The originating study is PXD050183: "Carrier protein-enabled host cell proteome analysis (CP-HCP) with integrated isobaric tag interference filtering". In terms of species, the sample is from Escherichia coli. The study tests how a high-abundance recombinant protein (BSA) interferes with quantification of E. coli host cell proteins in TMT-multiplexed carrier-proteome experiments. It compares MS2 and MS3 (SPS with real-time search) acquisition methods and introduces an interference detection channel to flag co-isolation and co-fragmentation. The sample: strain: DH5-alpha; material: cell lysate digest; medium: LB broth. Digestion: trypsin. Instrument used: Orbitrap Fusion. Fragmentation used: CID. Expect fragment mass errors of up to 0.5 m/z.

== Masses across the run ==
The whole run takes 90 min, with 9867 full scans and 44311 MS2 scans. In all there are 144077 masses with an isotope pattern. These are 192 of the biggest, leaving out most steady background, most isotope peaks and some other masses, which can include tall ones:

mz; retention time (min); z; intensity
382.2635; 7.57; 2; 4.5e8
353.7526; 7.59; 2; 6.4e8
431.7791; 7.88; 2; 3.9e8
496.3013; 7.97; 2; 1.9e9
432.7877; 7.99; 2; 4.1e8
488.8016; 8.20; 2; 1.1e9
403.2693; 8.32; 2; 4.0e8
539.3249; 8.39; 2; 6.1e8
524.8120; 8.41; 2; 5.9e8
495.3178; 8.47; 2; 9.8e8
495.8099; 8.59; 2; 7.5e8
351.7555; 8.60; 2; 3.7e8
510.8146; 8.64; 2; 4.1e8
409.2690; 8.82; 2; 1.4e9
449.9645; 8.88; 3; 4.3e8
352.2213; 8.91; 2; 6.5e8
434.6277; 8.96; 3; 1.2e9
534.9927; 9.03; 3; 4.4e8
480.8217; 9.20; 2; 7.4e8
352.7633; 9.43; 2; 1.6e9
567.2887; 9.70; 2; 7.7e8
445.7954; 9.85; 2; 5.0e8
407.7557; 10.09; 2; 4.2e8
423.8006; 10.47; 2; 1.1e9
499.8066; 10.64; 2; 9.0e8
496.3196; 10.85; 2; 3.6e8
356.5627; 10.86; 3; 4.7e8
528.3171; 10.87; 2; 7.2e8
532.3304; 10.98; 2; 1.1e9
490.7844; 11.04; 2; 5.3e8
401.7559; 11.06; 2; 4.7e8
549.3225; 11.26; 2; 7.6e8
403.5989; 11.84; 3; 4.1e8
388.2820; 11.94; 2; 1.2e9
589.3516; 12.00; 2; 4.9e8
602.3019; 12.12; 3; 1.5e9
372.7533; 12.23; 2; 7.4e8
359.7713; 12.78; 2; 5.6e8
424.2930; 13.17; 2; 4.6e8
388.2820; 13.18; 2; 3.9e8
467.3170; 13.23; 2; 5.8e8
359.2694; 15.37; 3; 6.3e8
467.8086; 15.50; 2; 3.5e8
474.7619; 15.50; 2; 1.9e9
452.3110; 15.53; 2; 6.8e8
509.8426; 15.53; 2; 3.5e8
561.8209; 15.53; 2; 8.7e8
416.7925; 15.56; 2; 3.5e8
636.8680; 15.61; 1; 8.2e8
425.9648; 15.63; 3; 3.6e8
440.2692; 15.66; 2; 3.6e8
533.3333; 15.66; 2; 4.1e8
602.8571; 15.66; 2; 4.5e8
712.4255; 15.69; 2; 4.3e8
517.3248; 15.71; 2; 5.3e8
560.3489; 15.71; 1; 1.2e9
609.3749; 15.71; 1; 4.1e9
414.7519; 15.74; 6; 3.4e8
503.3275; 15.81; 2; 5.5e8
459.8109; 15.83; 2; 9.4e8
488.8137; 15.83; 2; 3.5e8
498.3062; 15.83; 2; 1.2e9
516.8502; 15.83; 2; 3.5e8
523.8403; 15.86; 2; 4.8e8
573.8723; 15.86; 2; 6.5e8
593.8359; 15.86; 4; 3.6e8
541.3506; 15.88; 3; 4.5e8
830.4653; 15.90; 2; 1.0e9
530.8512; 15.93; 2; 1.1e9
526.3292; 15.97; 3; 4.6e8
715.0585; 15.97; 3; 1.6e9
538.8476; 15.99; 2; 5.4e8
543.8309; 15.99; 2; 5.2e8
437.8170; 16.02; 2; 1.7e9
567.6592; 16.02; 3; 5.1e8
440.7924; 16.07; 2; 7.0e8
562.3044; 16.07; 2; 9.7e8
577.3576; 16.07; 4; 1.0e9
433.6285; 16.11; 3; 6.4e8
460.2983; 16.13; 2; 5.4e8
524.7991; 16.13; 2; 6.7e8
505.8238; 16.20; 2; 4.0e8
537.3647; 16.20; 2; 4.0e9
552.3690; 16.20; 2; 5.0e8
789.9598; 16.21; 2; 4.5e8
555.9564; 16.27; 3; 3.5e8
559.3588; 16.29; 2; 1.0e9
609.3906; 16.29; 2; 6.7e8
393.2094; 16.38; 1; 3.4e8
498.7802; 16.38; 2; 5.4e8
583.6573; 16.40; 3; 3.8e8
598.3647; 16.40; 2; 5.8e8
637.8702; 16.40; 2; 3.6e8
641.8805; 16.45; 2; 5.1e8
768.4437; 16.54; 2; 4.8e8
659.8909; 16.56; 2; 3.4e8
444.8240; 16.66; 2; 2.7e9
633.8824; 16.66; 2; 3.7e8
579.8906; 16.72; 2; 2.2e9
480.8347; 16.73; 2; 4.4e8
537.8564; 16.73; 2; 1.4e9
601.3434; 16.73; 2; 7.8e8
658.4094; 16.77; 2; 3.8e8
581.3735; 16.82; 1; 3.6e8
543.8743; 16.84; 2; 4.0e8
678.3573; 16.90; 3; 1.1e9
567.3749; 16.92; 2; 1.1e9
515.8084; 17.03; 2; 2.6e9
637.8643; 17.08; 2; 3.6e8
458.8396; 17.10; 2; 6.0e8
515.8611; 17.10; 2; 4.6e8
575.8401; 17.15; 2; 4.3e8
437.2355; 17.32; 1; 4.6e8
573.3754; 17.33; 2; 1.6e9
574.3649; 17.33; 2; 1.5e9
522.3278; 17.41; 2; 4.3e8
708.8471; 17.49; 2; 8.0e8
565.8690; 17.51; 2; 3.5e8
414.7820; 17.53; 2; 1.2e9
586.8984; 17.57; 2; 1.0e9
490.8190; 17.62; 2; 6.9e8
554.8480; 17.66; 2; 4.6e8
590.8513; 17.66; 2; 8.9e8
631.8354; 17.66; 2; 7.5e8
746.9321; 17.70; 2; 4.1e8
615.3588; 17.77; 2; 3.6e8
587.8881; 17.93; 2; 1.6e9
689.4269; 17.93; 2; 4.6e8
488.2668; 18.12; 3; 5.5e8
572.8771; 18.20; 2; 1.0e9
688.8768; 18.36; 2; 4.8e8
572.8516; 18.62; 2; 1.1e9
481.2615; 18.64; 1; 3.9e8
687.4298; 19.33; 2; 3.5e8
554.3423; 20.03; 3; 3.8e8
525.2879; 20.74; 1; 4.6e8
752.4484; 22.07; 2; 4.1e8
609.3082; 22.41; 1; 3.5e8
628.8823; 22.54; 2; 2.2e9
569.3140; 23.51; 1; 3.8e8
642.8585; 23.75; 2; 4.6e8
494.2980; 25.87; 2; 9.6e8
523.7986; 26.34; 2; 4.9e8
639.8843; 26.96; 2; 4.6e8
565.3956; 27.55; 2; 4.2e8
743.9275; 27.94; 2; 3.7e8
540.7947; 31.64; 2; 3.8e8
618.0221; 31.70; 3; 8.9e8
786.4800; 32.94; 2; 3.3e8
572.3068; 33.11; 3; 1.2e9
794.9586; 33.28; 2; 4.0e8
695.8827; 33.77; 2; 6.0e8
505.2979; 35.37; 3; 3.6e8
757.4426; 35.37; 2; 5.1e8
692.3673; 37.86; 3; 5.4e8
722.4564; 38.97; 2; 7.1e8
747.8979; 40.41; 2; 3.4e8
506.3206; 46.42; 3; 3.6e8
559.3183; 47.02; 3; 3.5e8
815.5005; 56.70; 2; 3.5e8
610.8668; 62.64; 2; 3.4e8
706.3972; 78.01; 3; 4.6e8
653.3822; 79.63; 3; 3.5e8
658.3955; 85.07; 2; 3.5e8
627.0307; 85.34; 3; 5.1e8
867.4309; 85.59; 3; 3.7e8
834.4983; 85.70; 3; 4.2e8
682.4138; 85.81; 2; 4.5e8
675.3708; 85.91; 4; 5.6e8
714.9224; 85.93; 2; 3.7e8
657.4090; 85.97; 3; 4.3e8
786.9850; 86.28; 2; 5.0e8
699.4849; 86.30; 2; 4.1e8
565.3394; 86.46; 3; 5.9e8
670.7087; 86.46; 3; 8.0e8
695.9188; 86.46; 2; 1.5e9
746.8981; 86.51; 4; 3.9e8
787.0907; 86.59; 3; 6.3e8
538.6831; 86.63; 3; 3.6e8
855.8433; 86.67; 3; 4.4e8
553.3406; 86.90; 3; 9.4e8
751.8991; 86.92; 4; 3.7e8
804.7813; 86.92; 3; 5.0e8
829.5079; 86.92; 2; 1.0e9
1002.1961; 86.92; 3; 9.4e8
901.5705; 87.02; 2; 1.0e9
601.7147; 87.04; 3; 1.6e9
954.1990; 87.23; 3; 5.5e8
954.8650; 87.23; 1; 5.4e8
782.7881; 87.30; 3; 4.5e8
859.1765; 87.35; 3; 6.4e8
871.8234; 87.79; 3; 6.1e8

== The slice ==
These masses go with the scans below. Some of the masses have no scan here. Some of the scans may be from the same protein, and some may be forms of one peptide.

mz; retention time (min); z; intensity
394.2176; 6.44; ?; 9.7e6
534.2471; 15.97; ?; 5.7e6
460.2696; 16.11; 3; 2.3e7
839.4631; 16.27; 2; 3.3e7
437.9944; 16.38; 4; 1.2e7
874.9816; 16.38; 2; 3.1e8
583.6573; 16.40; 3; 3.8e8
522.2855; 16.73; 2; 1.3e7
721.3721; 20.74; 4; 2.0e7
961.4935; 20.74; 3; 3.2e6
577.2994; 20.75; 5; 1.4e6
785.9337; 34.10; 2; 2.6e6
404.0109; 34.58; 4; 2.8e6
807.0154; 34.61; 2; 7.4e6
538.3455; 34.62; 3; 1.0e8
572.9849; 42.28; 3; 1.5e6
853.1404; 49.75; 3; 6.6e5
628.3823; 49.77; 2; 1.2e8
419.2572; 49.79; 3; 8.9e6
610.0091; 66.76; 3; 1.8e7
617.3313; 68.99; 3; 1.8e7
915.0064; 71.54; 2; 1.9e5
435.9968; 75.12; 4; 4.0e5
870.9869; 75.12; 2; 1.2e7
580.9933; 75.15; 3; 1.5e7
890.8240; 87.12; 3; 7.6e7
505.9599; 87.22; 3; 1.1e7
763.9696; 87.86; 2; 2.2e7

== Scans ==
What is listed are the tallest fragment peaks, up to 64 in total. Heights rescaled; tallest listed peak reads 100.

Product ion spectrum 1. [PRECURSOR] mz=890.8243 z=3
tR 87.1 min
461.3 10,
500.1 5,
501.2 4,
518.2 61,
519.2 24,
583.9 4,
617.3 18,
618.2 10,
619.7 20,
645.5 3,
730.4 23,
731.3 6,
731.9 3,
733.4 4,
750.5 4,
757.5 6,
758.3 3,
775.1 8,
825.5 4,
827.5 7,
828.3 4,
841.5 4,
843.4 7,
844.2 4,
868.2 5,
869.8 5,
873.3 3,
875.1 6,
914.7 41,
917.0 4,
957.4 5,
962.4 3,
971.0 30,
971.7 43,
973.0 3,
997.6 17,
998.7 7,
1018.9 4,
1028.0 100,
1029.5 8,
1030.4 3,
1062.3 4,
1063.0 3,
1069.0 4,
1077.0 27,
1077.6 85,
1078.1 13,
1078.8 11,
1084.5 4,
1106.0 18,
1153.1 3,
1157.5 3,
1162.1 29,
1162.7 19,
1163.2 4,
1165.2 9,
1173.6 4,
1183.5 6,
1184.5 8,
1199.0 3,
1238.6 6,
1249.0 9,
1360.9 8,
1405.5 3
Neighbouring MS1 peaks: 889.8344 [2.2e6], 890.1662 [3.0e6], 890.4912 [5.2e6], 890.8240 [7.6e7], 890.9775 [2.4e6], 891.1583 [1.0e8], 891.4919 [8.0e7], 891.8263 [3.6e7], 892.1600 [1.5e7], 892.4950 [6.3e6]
Fragment assignments:
ion	m/z
b18^2+	1028.0
b19^2+	1077.6
y5	518.2
b16^2+	914.7
b17^2+	971.0
y5 isotope	519.2
y7	730.4
y23-18^2+	1162.7
y6	617.3
b20^2+	1106.0
b8	997.6
y6 isotope	618.2
y4	461.3
b23^2+	1249.0
b8 isotope	998.7
b6	827.5
y7 isotope	731.3
b6 isotope	828.3
b9	1084.5
y8-18	825.5
Potential peptides:
#1 (tmt)-VALQDAGLSVSDIDDVILVGGQTR (fairly confident, 90%)
From: Chaperone protein DnaK (dnaK, P0A6Z0)

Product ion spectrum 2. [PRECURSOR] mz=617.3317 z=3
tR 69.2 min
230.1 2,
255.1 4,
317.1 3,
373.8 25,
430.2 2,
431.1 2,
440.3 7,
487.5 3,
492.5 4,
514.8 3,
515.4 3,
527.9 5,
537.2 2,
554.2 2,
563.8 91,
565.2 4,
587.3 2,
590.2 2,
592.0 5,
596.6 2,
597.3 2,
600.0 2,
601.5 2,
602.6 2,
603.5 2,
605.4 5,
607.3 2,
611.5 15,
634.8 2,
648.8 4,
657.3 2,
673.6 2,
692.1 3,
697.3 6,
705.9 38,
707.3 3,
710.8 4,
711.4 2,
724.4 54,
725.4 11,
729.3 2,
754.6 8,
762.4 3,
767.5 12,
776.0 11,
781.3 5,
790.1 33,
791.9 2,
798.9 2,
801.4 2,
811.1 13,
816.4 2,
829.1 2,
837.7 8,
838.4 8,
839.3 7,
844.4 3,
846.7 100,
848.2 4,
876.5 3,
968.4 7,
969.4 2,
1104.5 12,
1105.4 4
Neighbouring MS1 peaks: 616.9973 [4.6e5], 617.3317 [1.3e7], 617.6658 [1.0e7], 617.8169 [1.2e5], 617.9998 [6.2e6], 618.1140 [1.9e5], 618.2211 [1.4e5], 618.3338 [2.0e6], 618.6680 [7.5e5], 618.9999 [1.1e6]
Fragment assignments:
ion	m/z
b8^2+	563.8
y7	724.4
b11^2+	705.9
b13^2+	790.1
p-18^3+	611.5
y14^2+	767.5
y7 isotope	725.4
b14^2+	838.4
b12^2+	754.6
y4	440.3
y2-17	255.1
y13^2+	710.8
b6	876.5
b5	762.4
b1	317.1
b2	430.2
y5	554.2
Potential peptides:
#1 (tmt)-SLGQFNLDGINPAPR + a sodium ion in place of a proton (+21.982 Da) (site open) (fairly confident, 90%)
From: Chaperone protein DnaK (dnaK, P0A6Z0)

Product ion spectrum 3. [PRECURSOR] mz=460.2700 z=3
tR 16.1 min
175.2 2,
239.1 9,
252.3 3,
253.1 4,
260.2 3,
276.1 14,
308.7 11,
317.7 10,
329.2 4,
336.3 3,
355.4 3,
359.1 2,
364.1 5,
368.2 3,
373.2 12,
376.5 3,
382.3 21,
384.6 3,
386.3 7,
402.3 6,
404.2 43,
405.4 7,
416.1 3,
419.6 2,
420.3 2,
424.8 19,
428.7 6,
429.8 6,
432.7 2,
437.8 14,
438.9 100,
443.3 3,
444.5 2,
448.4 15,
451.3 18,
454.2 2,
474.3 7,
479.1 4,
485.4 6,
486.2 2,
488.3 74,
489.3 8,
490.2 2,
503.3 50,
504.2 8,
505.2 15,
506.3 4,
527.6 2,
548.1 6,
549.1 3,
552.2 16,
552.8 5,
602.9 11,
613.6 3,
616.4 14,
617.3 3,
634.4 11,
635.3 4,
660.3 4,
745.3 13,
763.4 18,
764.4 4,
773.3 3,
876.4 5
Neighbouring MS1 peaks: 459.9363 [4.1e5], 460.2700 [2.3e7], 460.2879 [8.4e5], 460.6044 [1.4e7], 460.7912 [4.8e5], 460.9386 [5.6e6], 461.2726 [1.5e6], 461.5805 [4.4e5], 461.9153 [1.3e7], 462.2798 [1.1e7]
Fragment assignments:
ion	m/z
b5^2+	438.9
b6^2+	488.3
y4	503.3
y3	404.2
b4^2+	382.3
b4	763.4
b7^2+	552.2
b2	505.2
y7^2+	437.8
y5	616.4
y2	276.1
y6 or b4-18	745.3
y6^2+ or b4-18^2+	373.2
b8^2+	602.9
b3	634.4
y5^2+	308.7
b3^2+	317.7
y4 isotope	504.2
y3 isotope	405.4
b5	876.4
b2 isotope	506.3
b3 isotope	635.3
b4 isotope	764.4
y5 isotope	617.3
y4^2+	252.3
y1	175.2
Potential peptides:
#1 K(tmt)FEELVQTR (fairly confident, 90%)
#2 (tmt)-KFEELVQTR (doubtful, 5%)
From: Chaperone protein DnaK (dnaK, P0A6Z0)

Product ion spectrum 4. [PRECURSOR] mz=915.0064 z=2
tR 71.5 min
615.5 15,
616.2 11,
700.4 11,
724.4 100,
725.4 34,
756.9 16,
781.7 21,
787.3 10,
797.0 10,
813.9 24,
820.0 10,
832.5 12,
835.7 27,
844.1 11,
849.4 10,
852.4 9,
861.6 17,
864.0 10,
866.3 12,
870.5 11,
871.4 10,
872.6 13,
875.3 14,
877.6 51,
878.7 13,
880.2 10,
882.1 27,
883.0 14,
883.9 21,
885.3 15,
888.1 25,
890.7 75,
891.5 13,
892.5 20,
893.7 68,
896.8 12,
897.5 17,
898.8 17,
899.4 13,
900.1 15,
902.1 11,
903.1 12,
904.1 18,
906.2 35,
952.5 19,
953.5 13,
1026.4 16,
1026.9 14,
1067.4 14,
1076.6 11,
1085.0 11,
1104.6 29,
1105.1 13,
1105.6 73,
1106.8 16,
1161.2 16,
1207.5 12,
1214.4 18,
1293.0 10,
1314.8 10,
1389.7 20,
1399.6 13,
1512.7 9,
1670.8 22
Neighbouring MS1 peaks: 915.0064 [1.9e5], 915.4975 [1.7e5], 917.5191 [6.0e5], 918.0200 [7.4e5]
Against scan 2, the neutral mass is about 20.98 Da lighter. Shared peaks include that scan's y7. Shifted by that mass, divided by the ion's charge: that scan's y13^2+ to 700.4, y14^2+ to 756.9.
Fragment assignments:
ion	m/z
y7	724.4
b8	1105.6
b6	877.6
p-18^2+	906.2
y7 isotope	725.4
b11	1389.7
y9	952.5
b8 isotope	1106.8
y14^2+	756.9
b4	615.5
y10	1067.4
b6 isotope	878.7
y13	1399.6
y9 isotope	953.5
y13^2+	700.4
a6	849.4
y14	1512.7
Potential peptides:
#1 (tmt)-SLGQFN(deam)LDGINPAPR (fairly confident, 90%)
From: Chaperone protein DnaK (dnaK, P0A6Z0)

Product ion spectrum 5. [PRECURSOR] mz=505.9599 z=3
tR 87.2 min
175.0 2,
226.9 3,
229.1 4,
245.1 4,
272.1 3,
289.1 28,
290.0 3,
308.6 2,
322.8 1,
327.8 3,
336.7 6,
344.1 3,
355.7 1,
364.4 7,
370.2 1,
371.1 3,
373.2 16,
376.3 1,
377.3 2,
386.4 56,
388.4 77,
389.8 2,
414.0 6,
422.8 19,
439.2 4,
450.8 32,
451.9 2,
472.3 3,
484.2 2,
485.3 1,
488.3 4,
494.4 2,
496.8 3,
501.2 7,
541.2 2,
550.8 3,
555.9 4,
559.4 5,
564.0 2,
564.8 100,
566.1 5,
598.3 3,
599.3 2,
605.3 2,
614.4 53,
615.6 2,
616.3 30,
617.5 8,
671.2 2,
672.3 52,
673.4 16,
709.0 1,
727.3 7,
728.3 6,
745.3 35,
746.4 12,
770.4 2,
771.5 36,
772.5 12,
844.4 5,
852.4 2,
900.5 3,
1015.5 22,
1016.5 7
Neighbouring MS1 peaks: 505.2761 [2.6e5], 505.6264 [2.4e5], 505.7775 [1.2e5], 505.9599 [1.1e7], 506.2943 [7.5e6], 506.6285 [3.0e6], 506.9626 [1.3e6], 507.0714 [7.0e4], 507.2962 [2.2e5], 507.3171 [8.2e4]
Fragment assignments:
ion	m/z
b8^2+	564.8
y3	388.4
b5^2+	386.4
b9^2+	614.4
b4	672.3
b5	771.5
y6	745.3
b6^2+	450.8
y5	616.3
y2	289.1
b7	1015.5
y7^2+	422.8
b4 isotope	673.4
y6^2+	373.2
y6 isotope	746.4
b5 isotope	772.5
y5 isotope	617.5
y4	501.2
b7 isotope	1016.5
y6-18	727.3
y7	844.4
b3	559.4
b6	900.5
y3-17	371.1
y2-17	272.1
y5-18	598.3
b2	472.3
y1	175.0
b3-18	541.2
b5-18^2+	377.3
y5^2+	308.6
Potential peptides:
#1 (tmt)-LESLVEDLVNR (confident, 99%)
From: Chaperone protein DnaK (dnaK, P0A6Z0)

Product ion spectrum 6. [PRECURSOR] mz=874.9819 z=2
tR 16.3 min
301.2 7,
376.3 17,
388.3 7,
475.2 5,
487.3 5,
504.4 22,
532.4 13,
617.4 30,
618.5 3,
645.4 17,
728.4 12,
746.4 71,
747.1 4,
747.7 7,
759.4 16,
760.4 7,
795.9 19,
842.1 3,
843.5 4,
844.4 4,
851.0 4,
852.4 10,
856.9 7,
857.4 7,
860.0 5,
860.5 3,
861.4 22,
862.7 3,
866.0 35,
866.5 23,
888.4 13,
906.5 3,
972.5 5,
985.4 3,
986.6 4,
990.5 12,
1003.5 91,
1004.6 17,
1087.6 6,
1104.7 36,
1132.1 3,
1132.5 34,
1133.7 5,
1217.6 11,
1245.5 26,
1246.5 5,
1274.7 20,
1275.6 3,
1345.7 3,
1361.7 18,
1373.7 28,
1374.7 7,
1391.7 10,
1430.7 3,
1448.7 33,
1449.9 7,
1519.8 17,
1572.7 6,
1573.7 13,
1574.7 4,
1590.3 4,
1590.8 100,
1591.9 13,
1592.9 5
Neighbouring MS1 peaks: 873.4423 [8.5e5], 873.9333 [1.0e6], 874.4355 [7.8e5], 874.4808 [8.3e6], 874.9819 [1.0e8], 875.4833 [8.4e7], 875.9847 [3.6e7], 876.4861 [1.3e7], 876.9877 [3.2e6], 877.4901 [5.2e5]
Fragment assignments:
ion	m/z
b8	1003.5
y4	746.4
y7	1104.7
p-18^2+	866.0
b9	1132.5
y11	1448.7
y3	617.4
b11	1373.7
b10	1245.5
y2	504.4
y5	861.4
y9	1274.7
y10	1361.7
b5	645.4
b8 isotope	1004.6
y1	376.3
b6	759.4
b7	888.4
b4	532.4
y6	990.5
y4-18	728.4
y8	1217.6
b11 isotope	1374.7
b2	388.3
b1	301.2
b6 isotope	760.4
y7-17	1087.6
b9 isotope	1133.7
b3	475.2
y2-17	487.3
y6-18	972.5
b10 isotope	1246.5
y5-17	844.4
y5-18	843.5
y9 isotope	1275.6
y3 isotope	618.5
b8-18	985.4
y11-18	1430.7
a11	1345.7
a7	860.5
Potential peptides:
#1 (tmt)-ASSGLNEDEIQK(tmt) (confident, 99%)
From: Chaperone protein DnaK (dnaK, P0A6Z0)

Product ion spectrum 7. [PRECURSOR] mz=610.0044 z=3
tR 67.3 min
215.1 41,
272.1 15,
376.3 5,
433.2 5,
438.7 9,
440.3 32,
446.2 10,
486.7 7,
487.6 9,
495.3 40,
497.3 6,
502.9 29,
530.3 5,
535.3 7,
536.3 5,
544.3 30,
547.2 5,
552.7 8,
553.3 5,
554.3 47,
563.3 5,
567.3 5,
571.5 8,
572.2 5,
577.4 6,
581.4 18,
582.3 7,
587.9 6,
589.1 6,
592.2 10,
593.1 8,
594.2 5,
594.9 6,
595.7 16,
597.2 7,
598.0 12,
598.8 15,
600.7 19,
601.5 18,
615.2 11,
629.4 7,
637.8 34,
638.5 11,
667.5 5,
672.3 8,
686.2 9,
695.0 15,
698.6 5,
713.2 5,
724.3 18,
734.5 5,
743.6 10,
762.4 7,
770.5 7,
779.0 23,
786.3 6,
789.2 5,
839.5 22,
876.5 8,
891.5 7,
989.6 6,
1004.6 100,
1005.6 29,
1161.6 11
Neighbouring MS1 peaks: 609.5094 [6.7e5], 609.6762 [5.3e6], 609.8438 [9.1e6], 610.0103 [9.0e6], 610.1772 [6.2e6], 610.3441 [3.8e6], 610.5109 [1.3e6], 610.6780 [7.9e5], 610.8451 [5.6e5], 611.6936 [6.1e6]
Relative to scan 2, this peptide measures about 21.98 Da lighter. The peaks in common include that scan's b5, b6, y4, y5 and y7. Shifted by that mass, divided by the ion's charge: that scan's b8^2+ to 552.7, b11^2+ to 695.0, b12^2+ to 743.6, b13^2+ to 779.0.
Fragment assignments:
ion	m/z
y5	554.3
b7^2+	495.3
b10^2+	637.8
y4	440.3
b13^2+	779.0
y8	839.5
b9^2+	581.4
y7	724.3
y2	272.1
b11^2+	695.0
b4	615.2
b9	1161.6
b12^2+	743.6
b6^2+	438.7
b6	876.5
b8^2+	552.7
b5	762.4
b7	989.6
y6	667.5
Potential peptides:
#1 (tmt)-SLGQFNLDGINPAPR (confident, 99%)
From: Chaperone protein DnaK (dnaK, P0A6Z0)

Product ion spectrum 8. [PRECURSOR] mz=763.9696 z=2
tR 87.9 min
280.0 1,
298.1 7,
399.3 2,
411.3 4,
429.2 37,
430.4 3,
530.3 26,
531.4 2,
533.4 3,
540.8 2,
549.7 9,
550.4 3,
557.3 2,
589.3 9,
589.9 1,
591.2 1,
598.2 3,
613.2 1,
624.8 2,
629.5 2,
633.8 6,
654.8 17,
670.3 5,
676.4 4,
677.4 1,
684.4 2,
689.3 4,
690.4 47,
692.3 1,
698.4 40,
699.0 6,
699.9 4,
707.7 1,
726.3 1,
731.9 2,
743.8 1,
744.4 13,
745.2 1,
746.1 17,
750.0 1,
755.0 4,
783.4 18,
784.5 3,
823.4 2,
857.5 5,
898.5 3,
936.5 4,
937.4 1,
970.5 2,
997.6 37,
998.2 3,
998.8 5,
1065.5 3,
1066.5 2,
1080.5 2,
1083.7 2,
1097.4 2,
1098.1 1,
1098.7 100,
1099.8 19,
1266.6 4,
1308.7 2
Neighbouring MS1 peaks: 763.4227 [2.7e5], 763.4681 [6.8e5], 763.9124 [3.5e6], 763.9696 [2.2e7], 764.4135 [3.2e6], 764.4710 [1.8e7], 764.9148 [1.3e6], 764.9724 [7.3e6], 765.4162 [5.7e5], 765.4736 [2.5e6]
Fragment assignments:
ion	m/z
b8	1098.7
y4	429.2
b7	997.6
y5	530.3
b8 isotope	1099.8
b5	783.4
y7	744.4
y8	857.5
b4	670.3
p-18^2+	755.0
y4-18	411.3
b6	898.5
b5 isotope	784.5
y4 isotope	430.4
y10-18	1065.5
y9	970.5
y5 isotope	531.4
b3	557.3
y10	1083.7
b10	1308.7
y10-18 isotope	1066.5
y7 isotope	745.2
Potential peptides:
#1 (tmt)-DVLLLDVTPLSL (confident, 99%)
From: Chaperone protein DnaK (dnaK, P0A6Z0)

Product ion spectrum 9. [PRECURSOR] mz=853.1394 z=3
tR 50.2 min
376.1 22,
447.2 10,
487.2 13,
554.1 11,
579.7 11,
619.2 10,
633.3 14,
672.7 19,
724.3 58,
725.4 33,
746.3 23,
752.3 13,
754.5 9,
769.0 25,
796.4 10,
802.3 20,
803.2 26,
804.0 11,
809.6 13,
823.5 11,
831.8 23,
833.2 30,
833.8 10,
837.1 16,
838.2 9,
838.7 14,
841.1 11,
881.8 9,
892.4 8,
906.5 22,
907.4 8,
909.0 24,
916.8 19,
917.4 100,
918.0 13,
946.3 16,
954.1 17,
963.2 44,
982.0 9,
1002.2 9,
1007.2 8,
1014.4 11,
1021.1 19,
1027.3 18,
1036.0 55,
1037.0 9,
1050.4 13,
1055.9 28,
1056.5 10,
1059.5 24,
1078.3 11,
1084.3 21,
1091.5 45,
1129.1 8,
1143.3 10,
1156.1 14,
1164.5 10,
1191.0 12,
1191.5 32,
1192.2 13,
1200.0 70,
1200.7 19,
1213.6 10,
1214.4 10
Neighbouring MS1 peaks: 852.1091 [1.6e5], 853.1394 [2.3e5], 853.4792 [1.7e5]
Fragment assignments:
ion	m/z
b13^2+	917.4
y7	724.3
y17^2+	1036.0
y7 isotope	725.4
b16^2+	1059.5
b10^2+	746.3
b14^2+	946.3
b3	487.2
b19^2+	1192.2
y11	1213.6
y19^2+	1129.1
Potential peptides:
#1 (tmt)-AADNK(tmt)SLGQ(deam)FNLDGINPAPR (doubtful, 35%)
#2 (tmt)-AADNK(tmt)SLGQFN(deam)LDGINPAPR (doubtful, 30%)
#3 (tmt)-AADN(deam)K(tmt)SLGQFNLDGINPAPR (doubtful, 15%)
#4 another sequence or form (doubtful, 20%)
From: Chaperone protein DnaK (dnaK, P0A6Z0), if the peptide is right

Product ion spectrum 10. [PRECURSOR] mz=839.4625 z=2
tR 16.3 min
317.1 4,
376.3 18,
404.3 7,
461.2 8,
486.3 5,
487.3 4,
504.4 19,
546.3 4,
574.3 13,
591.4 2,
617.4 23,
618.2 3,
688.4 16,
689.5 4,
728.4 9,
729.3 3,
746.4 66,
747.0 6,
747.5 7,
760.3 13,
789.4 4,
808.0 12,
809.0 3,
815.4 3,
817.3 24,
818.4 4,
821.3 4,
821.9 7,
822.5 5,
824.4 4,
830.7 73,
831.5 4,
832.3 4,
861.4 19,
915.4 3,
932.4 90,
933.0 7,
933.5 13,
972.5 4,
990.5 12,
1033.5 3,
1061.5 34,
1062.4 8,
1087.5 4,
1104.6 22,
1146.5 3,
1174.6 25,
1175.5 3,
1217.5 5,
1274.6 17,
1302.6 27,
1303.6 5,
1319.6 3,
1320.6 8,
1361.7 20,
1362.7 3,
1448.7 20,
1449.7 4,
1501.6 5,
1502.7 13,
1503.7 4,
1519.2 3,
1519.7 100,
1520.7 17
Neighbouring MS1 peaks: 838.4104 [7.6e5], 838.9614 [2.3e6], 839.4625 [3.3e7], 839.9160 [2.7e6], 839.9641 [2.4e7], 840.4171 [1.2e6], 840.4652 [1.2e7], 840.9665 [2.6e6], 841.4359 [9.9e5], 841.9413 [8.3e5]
Against scan 6, this peptide measures about 71.04 Da lighter. The peaks in common include that scan's y3, y4, y5, y6, y7, y8, y9 and y10. Shifted by that mass: that scan's b2 to 317.1 (b1 here), b3 to 404.3 (b2 here), b4 to 461.2 (b3 here), b5 to 574.3 (b4 here), b6 to 688.4 (b5 here).
Fragment assignments:
ion	m/z
b7	932.4
p-18^2+	830.7
y4	746.4
b8	1061.5
b10	1302.6
b9	1174.6
b6	817.3
y3	617.4
y7	1104.6
y10	1361.7
y5	861.4
y2	504.4
y1 or a2	376.3
y9	1274.6
b5	688.4
b4	574.3
y6	990.5
y4-18	728.4
b3	461.2
b8 isotope	1062.4
b2	404.3
b10 isotope	1303.6
y2-18	486.3
y8	1217.5
a4	546.3
y6-18	972.5
b1	317.1
b5 isotope	689.5
a6	789.4
y7-17	1087.5
b6 isotope	818.4
y10 isotope	1362.7
b9 isotope	1175.5
a8	1033.5
b7-17	915.4
y4-18 isotope	729.3
y3 isotope	618.2
Potential peptides:
#1 (tmt)-SSGLNEDEIQK(tmt) (confident, 99%)
From: Chaperone protein DnaK (dnaK, P0A6Z0)

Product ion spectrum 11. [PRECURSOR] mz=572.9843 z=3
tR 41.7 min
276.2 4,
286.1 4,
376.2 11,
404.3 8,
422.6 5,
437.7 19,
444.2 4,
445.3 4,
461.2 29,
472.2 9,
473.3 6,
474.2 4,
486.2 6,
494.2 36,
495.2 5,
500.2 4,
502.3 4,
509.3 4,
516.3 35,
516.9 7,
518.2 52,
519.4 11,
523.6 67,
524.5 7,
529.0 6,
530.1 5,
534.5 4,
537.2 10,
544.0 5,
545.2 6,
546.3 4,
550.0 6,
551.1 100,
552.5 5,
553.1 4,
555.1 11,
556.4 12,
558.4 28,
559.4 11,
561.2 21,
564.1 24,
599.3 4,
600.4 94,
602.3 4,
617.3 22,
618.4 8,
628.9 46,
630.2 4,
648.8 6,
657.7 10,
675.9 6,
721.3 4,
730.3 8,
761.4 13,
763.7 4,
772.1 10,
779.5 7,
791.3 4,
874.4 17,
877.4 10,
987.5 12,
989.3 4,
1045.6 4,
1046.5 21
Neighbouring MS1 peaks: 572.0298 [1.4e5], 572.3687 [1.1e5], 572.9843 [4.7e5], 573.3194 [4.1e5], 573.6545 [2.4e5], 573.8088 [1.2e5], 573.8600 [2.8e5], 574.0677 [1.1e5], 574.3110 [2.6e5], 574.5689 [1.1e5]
Relative to scan 1, this peptide measures about 953.52 Da lighter. Recurring here: that scan's y4, y5, y6 and y7. Moved by the same mass, divided by the ion's charge: scan 1's b16^2+ to 437.7 (b6^2+ here), b17^2+ to 494.2 (b7^2+ here), b18^2+ to 551.1 (b8^2+ here), b19^2+ to 600.4 (b9^2+ here), b20^2+ to 628.9 (b10^2+ here).
Fragment assignments:
ion	m/z
b8^2+	551.1
b9^2+	600.4
y5	518.2
b10^2+	628.9
b7^2+	494.2
y4	461.2
y6	617.3
b6^2+	437.7
b6	874.4
b7	987.5
y5 isotope	519.4
b13^2+	772.1
b11^2+	657.7
y9^2+	472.2
y7	730.3
y6 isotope	618.4
b3	545.2
b12^2+	721.3
y2	276.2
y6-18	599.3
Potential peptides:
#1 (tmt)-SDIDDVILVGGQTR (confident, 99%)
From: Chaperone protein DnaK (dnaK, P0A6Z0)

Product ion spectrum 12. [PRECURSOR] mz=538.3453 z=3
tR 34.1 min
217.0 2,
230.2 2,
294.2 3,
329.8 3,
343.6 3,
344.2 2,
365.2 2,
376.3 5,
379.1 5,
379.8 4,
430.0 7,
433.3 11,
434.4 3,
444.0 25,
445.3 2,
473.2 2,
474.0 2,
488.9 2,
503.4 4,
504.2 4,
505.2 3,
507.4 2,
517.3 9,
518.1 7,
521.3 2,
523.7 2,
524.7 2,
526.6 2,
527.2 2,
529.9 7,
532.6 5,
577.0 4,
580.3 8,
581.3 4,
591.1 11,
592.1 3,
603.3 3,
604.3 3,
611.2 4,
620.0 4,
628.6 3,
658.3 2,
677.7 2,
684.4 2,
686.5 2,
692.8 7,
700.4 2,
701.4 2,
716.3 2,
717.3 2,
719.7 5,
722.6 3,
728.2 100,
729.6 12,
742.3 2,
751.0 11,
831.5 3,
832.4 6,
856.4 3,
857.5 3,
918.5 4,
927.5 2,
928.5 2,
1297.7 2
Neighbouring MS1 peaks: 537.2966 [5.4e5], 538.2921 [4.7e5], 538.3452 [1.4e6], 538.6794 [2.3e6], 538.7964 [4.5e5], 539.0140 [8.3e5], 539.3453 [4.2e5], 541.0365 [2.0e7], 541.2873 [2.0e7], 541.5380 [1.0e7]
Fragment assignments:
ion	m/z
b4^2+	444.0
a3	729.6
b6^2+	591.1
y2	433.3
b5^2+	517.3
y3	580.3
y1	376.3
y2 isotope	434.4
y5	856.4
y6	927.5
b2	686.5
Potential peptides:
#1 (tmt)-K(tmt)VAEFFGK(tmt) (confident, 99%)
From: Chaperone protein DnaK (dnaK, P0A6Z0)

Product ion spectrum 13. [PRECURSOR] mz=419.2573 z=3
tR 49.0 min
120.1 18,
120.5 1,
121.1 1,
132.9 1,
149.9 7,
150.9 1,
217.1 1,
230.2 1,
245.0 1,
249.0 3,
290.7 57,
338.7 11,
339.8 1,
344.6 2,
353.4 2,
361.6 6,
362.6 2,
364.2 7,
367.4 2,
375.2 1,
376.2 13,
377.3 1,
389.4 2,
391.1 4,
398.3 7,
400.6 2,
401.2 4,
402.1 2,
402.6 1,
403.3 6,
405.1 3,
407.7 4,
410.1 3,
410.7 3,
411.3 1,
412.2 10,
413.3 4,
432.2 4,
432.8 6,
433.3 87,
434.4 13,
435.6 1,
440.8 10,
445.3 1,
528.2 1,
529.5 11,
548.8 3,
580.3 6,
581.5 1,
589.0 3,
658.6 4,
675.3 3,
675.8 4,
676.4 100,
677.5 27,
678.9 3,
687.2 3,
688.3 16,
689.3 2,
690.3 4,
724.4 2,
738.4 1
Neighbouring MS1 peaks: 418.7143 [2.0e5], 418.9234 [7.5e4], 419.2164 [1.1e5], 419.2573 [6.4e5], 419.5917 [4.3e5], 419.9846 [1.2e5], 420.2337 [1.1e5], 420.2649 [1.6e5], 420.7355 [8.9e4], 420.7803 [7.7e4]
Compared with scan 12, the neutral mass is about 357.26 Da lighter. The peaks in common include scan 12's y1, y2 and y3. Moved by the same mass, divided by the ion's charge: scan 12's b5^2+ to 338.7 (b4^2+ here), b6^2+ to 412.2 (b5^2+ here).
Fragment assignments:
ion	m/z
b4	676.4
y2	433.3
y3^2+	290.7
b4 isotope	677.5
immonium F	120.1
y1	376.2
y2 isotope	434.4
b4^2+	338.7
b3	529.5
b5^2+	412.2
b6^2+	440.8
y4^2+	364.2
y3	580.3
y3 isotope	581.5
y1 isotope	377.3
Potential peptides:
#1 (tmt)-VAEFFGK(tmt) (fairly confident, 95%)
From: Chaperone protein DnaK (dnaK, P0A6Z0)

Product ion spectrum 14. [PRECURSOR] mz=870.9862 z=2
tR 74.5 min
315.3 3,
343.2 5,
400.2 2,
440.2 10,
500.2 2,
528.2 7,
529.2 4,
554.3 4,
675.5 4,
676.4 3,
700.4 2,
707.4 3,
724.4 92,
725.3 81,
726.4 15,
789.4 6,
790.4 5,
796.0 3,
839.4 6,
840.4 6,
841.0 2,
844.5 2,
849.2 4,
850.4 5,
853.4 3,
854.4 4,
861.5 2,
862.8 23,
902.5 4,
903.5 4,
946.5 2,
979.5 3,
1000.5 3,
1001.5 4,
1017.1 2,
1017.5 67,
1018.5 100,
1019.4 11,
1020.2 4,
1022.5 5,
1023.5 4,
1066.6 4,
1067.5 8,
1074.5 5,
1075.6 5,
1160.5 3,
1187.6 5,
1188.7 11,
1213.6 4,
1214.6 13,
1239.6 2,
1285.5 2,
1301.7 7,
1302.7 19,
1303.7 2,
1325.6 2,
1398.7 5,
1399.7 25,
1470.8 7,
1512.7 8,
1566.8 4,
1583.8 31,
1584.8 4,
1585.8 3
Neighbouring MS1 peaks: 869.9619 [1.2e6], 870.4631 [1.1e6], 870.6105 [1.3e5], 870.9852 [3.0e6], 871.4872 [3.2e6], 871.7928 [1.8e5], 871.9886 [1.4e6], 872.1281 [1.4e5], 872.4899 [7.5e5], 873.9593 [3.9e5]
Against scan 7, the neutral mass is about 87.03 Da lighter. Recurring here: that scan's y4, y5, y7 and y8. Moved by the same mass: that scan's b4 to 528.2 (b3 here), b5 to 675.5 (b4 here), b6 to 789.4 (b5 here), b7 to 902.5 (b6 here), b9 to 1074.5 (b8 here).
Fragment assignments:
ion	m/z
y7	724.4
b7	1017.5
p-17^2+	862.8
y4	440.2
b10	1301.7
b3	528.2
y8	839.4
b5	789.4
b9	1187.6
b8	1074.5
y5	554.3
y10	1066.6
y11	1213.6
b4	675.5
b13	1566.8
b6	902.5
a1	315.3
b7-17	1000.5
a3	500.2
b2	400.2
Potential peptides:
#1 (tmt)-LGQFNLDGINPAPR (confident, 99%)
From: Chaperone protein DnaK (dnaK, P0A6Z0)

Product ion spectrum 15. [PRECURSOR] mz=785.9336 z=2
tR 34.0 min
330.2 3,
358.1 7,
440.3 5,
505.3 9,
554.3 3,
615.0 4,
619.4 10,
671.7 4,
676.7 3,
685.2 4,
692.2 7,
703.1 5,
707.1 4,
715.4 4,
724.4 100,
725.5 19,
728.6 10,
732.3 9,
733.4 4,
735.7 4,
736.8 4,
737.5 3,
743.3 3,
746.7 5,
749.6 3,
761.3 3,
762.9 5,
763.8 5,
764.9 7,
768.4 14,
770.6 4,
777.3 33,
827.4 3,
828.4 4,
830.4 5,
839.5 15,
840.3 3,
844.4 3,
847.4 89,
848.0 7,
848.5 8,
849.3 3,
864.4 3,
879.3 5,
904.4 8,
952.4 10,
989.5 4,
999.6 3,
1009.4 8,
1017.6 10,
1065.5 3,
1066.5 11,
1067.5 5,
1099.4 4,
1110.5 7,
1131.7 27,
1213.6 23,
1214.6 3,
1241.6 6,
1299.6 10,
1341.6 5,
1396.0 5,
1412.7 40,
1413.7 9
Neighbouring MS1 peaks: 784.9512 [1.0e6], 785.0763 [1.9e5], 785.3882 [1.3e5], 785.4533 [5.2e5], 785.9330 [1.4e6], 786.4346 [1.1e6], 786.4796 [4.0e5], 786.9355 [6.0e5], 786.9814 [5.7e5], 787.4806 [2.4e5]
Against scan 14, the neutral mass is about 170.11 Da lighter. Shared peaks include that scan's y4, y5, y7, y8, y10 and y11. Moved by the same mass: scan 14's b3 to 358.1 (b1 here), b4 to 505.3 (b2 here), b5 to 619.4 (b3 here), b6 to 732.3 (b4 here), b7 to 847.4 (b5 here).
Fragment assignments:
ion	m/z
y7	724.4
b5	847.4
p-18^2+	777.3
b8	1131.7
y11	1213.6
y7 isotope	725.5
y8	839.5
y10	1066.5
b7	1017.6
y9	952.4
b3	619.4
b10	1299.6
b2	505.3
b4	732.3
b6	904.4
b1	358.1
y4	440.3
b5-17	830.4
y10 isotope	1067.5
b4 isotope	733.4
a7	989.5
b4-17	715.4
y11 isotope	1214.6
y8 isotope	840.3
y5	554.3
a1	330.2
b7-18	999.6
Potential peptides:
#1 (tmt)-QFNLDGINPAPR (confident, 99%)
From: Chaperone protein DnaK (dnaK, P0A6Z0)

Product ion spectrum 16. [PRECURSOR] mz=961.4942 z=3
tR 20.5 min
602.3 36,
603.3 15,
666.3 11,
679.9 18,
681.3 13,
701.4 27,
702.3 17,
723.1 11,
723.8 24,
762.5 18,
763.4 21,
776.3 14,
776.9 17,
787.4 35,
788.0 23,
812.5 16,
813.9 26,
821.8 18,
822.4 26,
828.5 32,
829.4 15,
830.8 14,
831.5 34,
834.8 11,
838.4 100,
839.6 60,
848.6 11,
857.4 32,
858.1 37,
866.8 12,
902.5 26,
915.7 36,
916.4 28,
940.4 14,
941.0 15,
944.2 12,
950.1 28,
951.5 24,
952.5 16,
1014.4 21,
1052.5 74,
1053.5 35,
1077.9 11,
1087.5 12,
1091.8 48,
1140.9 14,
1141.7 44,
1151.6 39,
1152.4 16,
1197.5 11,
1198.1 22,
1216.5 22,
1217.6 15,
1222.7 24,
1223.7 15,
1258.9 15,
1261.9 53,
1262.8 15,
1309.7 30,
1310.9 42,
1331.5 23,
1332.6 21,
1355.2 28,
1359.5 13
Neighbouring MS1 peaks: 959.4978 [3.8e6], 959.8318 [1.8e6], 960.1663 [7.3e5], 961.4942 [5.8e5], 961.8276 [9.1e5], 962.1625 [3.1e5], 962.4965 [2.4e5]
Fragment assignments:
ion	m/z
y7	838.4
y9	1052.5
y7 isotope	839.6
b21^2+	1261.9
b18^2+	1091.8
y10	1151.6
y5	602.3
y9 isotope	1053.5
b12^2+	787.4
b5	828.5
b14-18^2+	857.4
y12	1309.7
b15^2+	916.4
y6	701.4
y11	1222.7
y8	951.5
b10	1331.5
b20^2+	1198.1
b10 isotope	1332.6
y10 isotope	1152.4
y8 isotope	952.5
b5 isotope	829.4
y11 isotope	1223.7
y23^2+	1258.9
y5 isotope	603.3
b13^2+	830.8
b4	681.3
b8	1087.5
b10^2+	666.3
Potential peptides:
#1 (tmt)-HSQVFSTAEDNQSAVTIHVLQGER (confident, 99%)
From: Chaperone protein DnaK (dnaK, P0A6Z0)

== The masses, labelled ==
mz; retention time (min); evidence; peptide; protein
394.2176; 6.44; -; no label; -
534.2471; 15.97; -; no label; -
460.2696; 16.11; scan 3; K(tmt)FEELVQTR (site uncertain); dnaK
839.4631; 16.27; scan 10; (tmt)-SSGLNEDEIQK(tmt); dnaK
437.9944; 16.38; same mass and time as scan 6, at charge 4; (tmt)-ASSGLNEDEIQK(tmt); dnaK
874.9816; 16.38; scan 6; (tmt)-ASSGLNEDEIQK(tmt); dnaK
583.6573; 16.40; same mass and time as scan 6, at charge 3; (tmt)-ASSGLNEDEIQK(tmt); dnaK
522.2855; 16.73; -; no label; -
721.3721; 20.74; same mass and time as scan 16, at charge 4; (tmt)-HSQVFSTAEDNQSAVTIHVLQGER; dnaK
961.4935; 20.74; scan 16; (tmt)-HSQVFSTAEDNQSAVTIHVLQGER; dnaK
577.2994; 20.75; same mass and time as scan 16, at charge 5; (tmt)-HSQVFSTAEDNQSAVTIHVLQGER; dnaK
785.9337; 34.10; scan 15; (tmt)-QFNLDGINPAPR; dnaK
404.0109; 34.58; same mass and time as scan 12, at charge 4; (tmt)-K(tmt)VAEFFGK(tmt); dnaK
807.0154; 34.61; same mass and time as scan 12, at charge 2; (tmt)-K(tmt)VAEFFGK(tmt); dnaK
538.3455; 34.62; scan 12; (tmt)-K(tmt)VAEFFGK(tmt); dnaK
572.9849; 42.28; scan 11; (tmt)-SDIDDVILVGGQTR; dnaK
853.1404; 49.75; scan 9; (tmt)-AADNK(tmt)SLGQ(deam)FNLDGINPAPR (only a guess); dnaK, if the peptide is right
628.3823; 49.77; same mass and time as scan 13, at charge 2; (tmt)-VAEFFGK(tmt); dnaK
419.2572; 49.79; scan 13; (tmt)-VAEFFGK(tmt); dnaK
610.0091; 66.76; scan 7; (tmt)-SLGQFNLDGINPAPR; dnaK
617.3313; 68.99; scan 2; (tmt)-SLGQFNLDGINPAPR, carrying a sodium ion in place of a proton (+21.982 Da) at an undetermined site; dnaK
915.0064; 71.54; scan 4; (tmt)-SLGQFN(deam)LDGINPAPR; dnaK
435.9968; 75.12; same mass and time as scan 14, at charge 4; (tmt)-LGQFNLDGINPAPR; dnaK
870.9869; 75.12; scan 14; (tmt)-LGQFNLDGINPAPR; dnaK
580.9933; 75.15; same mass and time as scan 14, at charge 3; (tmt)-LGQFNLDGINPAPR; dnaK
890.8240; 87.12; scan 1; (tmt)-VALQDAGLSVSDIDDVILVGGQTR; dnaK
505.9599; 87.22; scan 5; (tmt)-LESLVEDLVNR; dnaK
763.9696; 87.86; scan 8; (tmt)-DVLLLDVTPLSL; dnaK

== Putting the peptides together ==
- Scans 1, 2, 3, 4, 5, 6, 7, 8, 10, 11, 12, 13, 14, 15 and 16: 13 peptides of Chaperone protein DnaK (dnaK, P0A6Z0). These scans cover residues 305-315, 322-345, 352-359, 388-399, 422-445, 453-467, 503-514 and 528-536 of its 638 residues. Scan 9 may belong here too.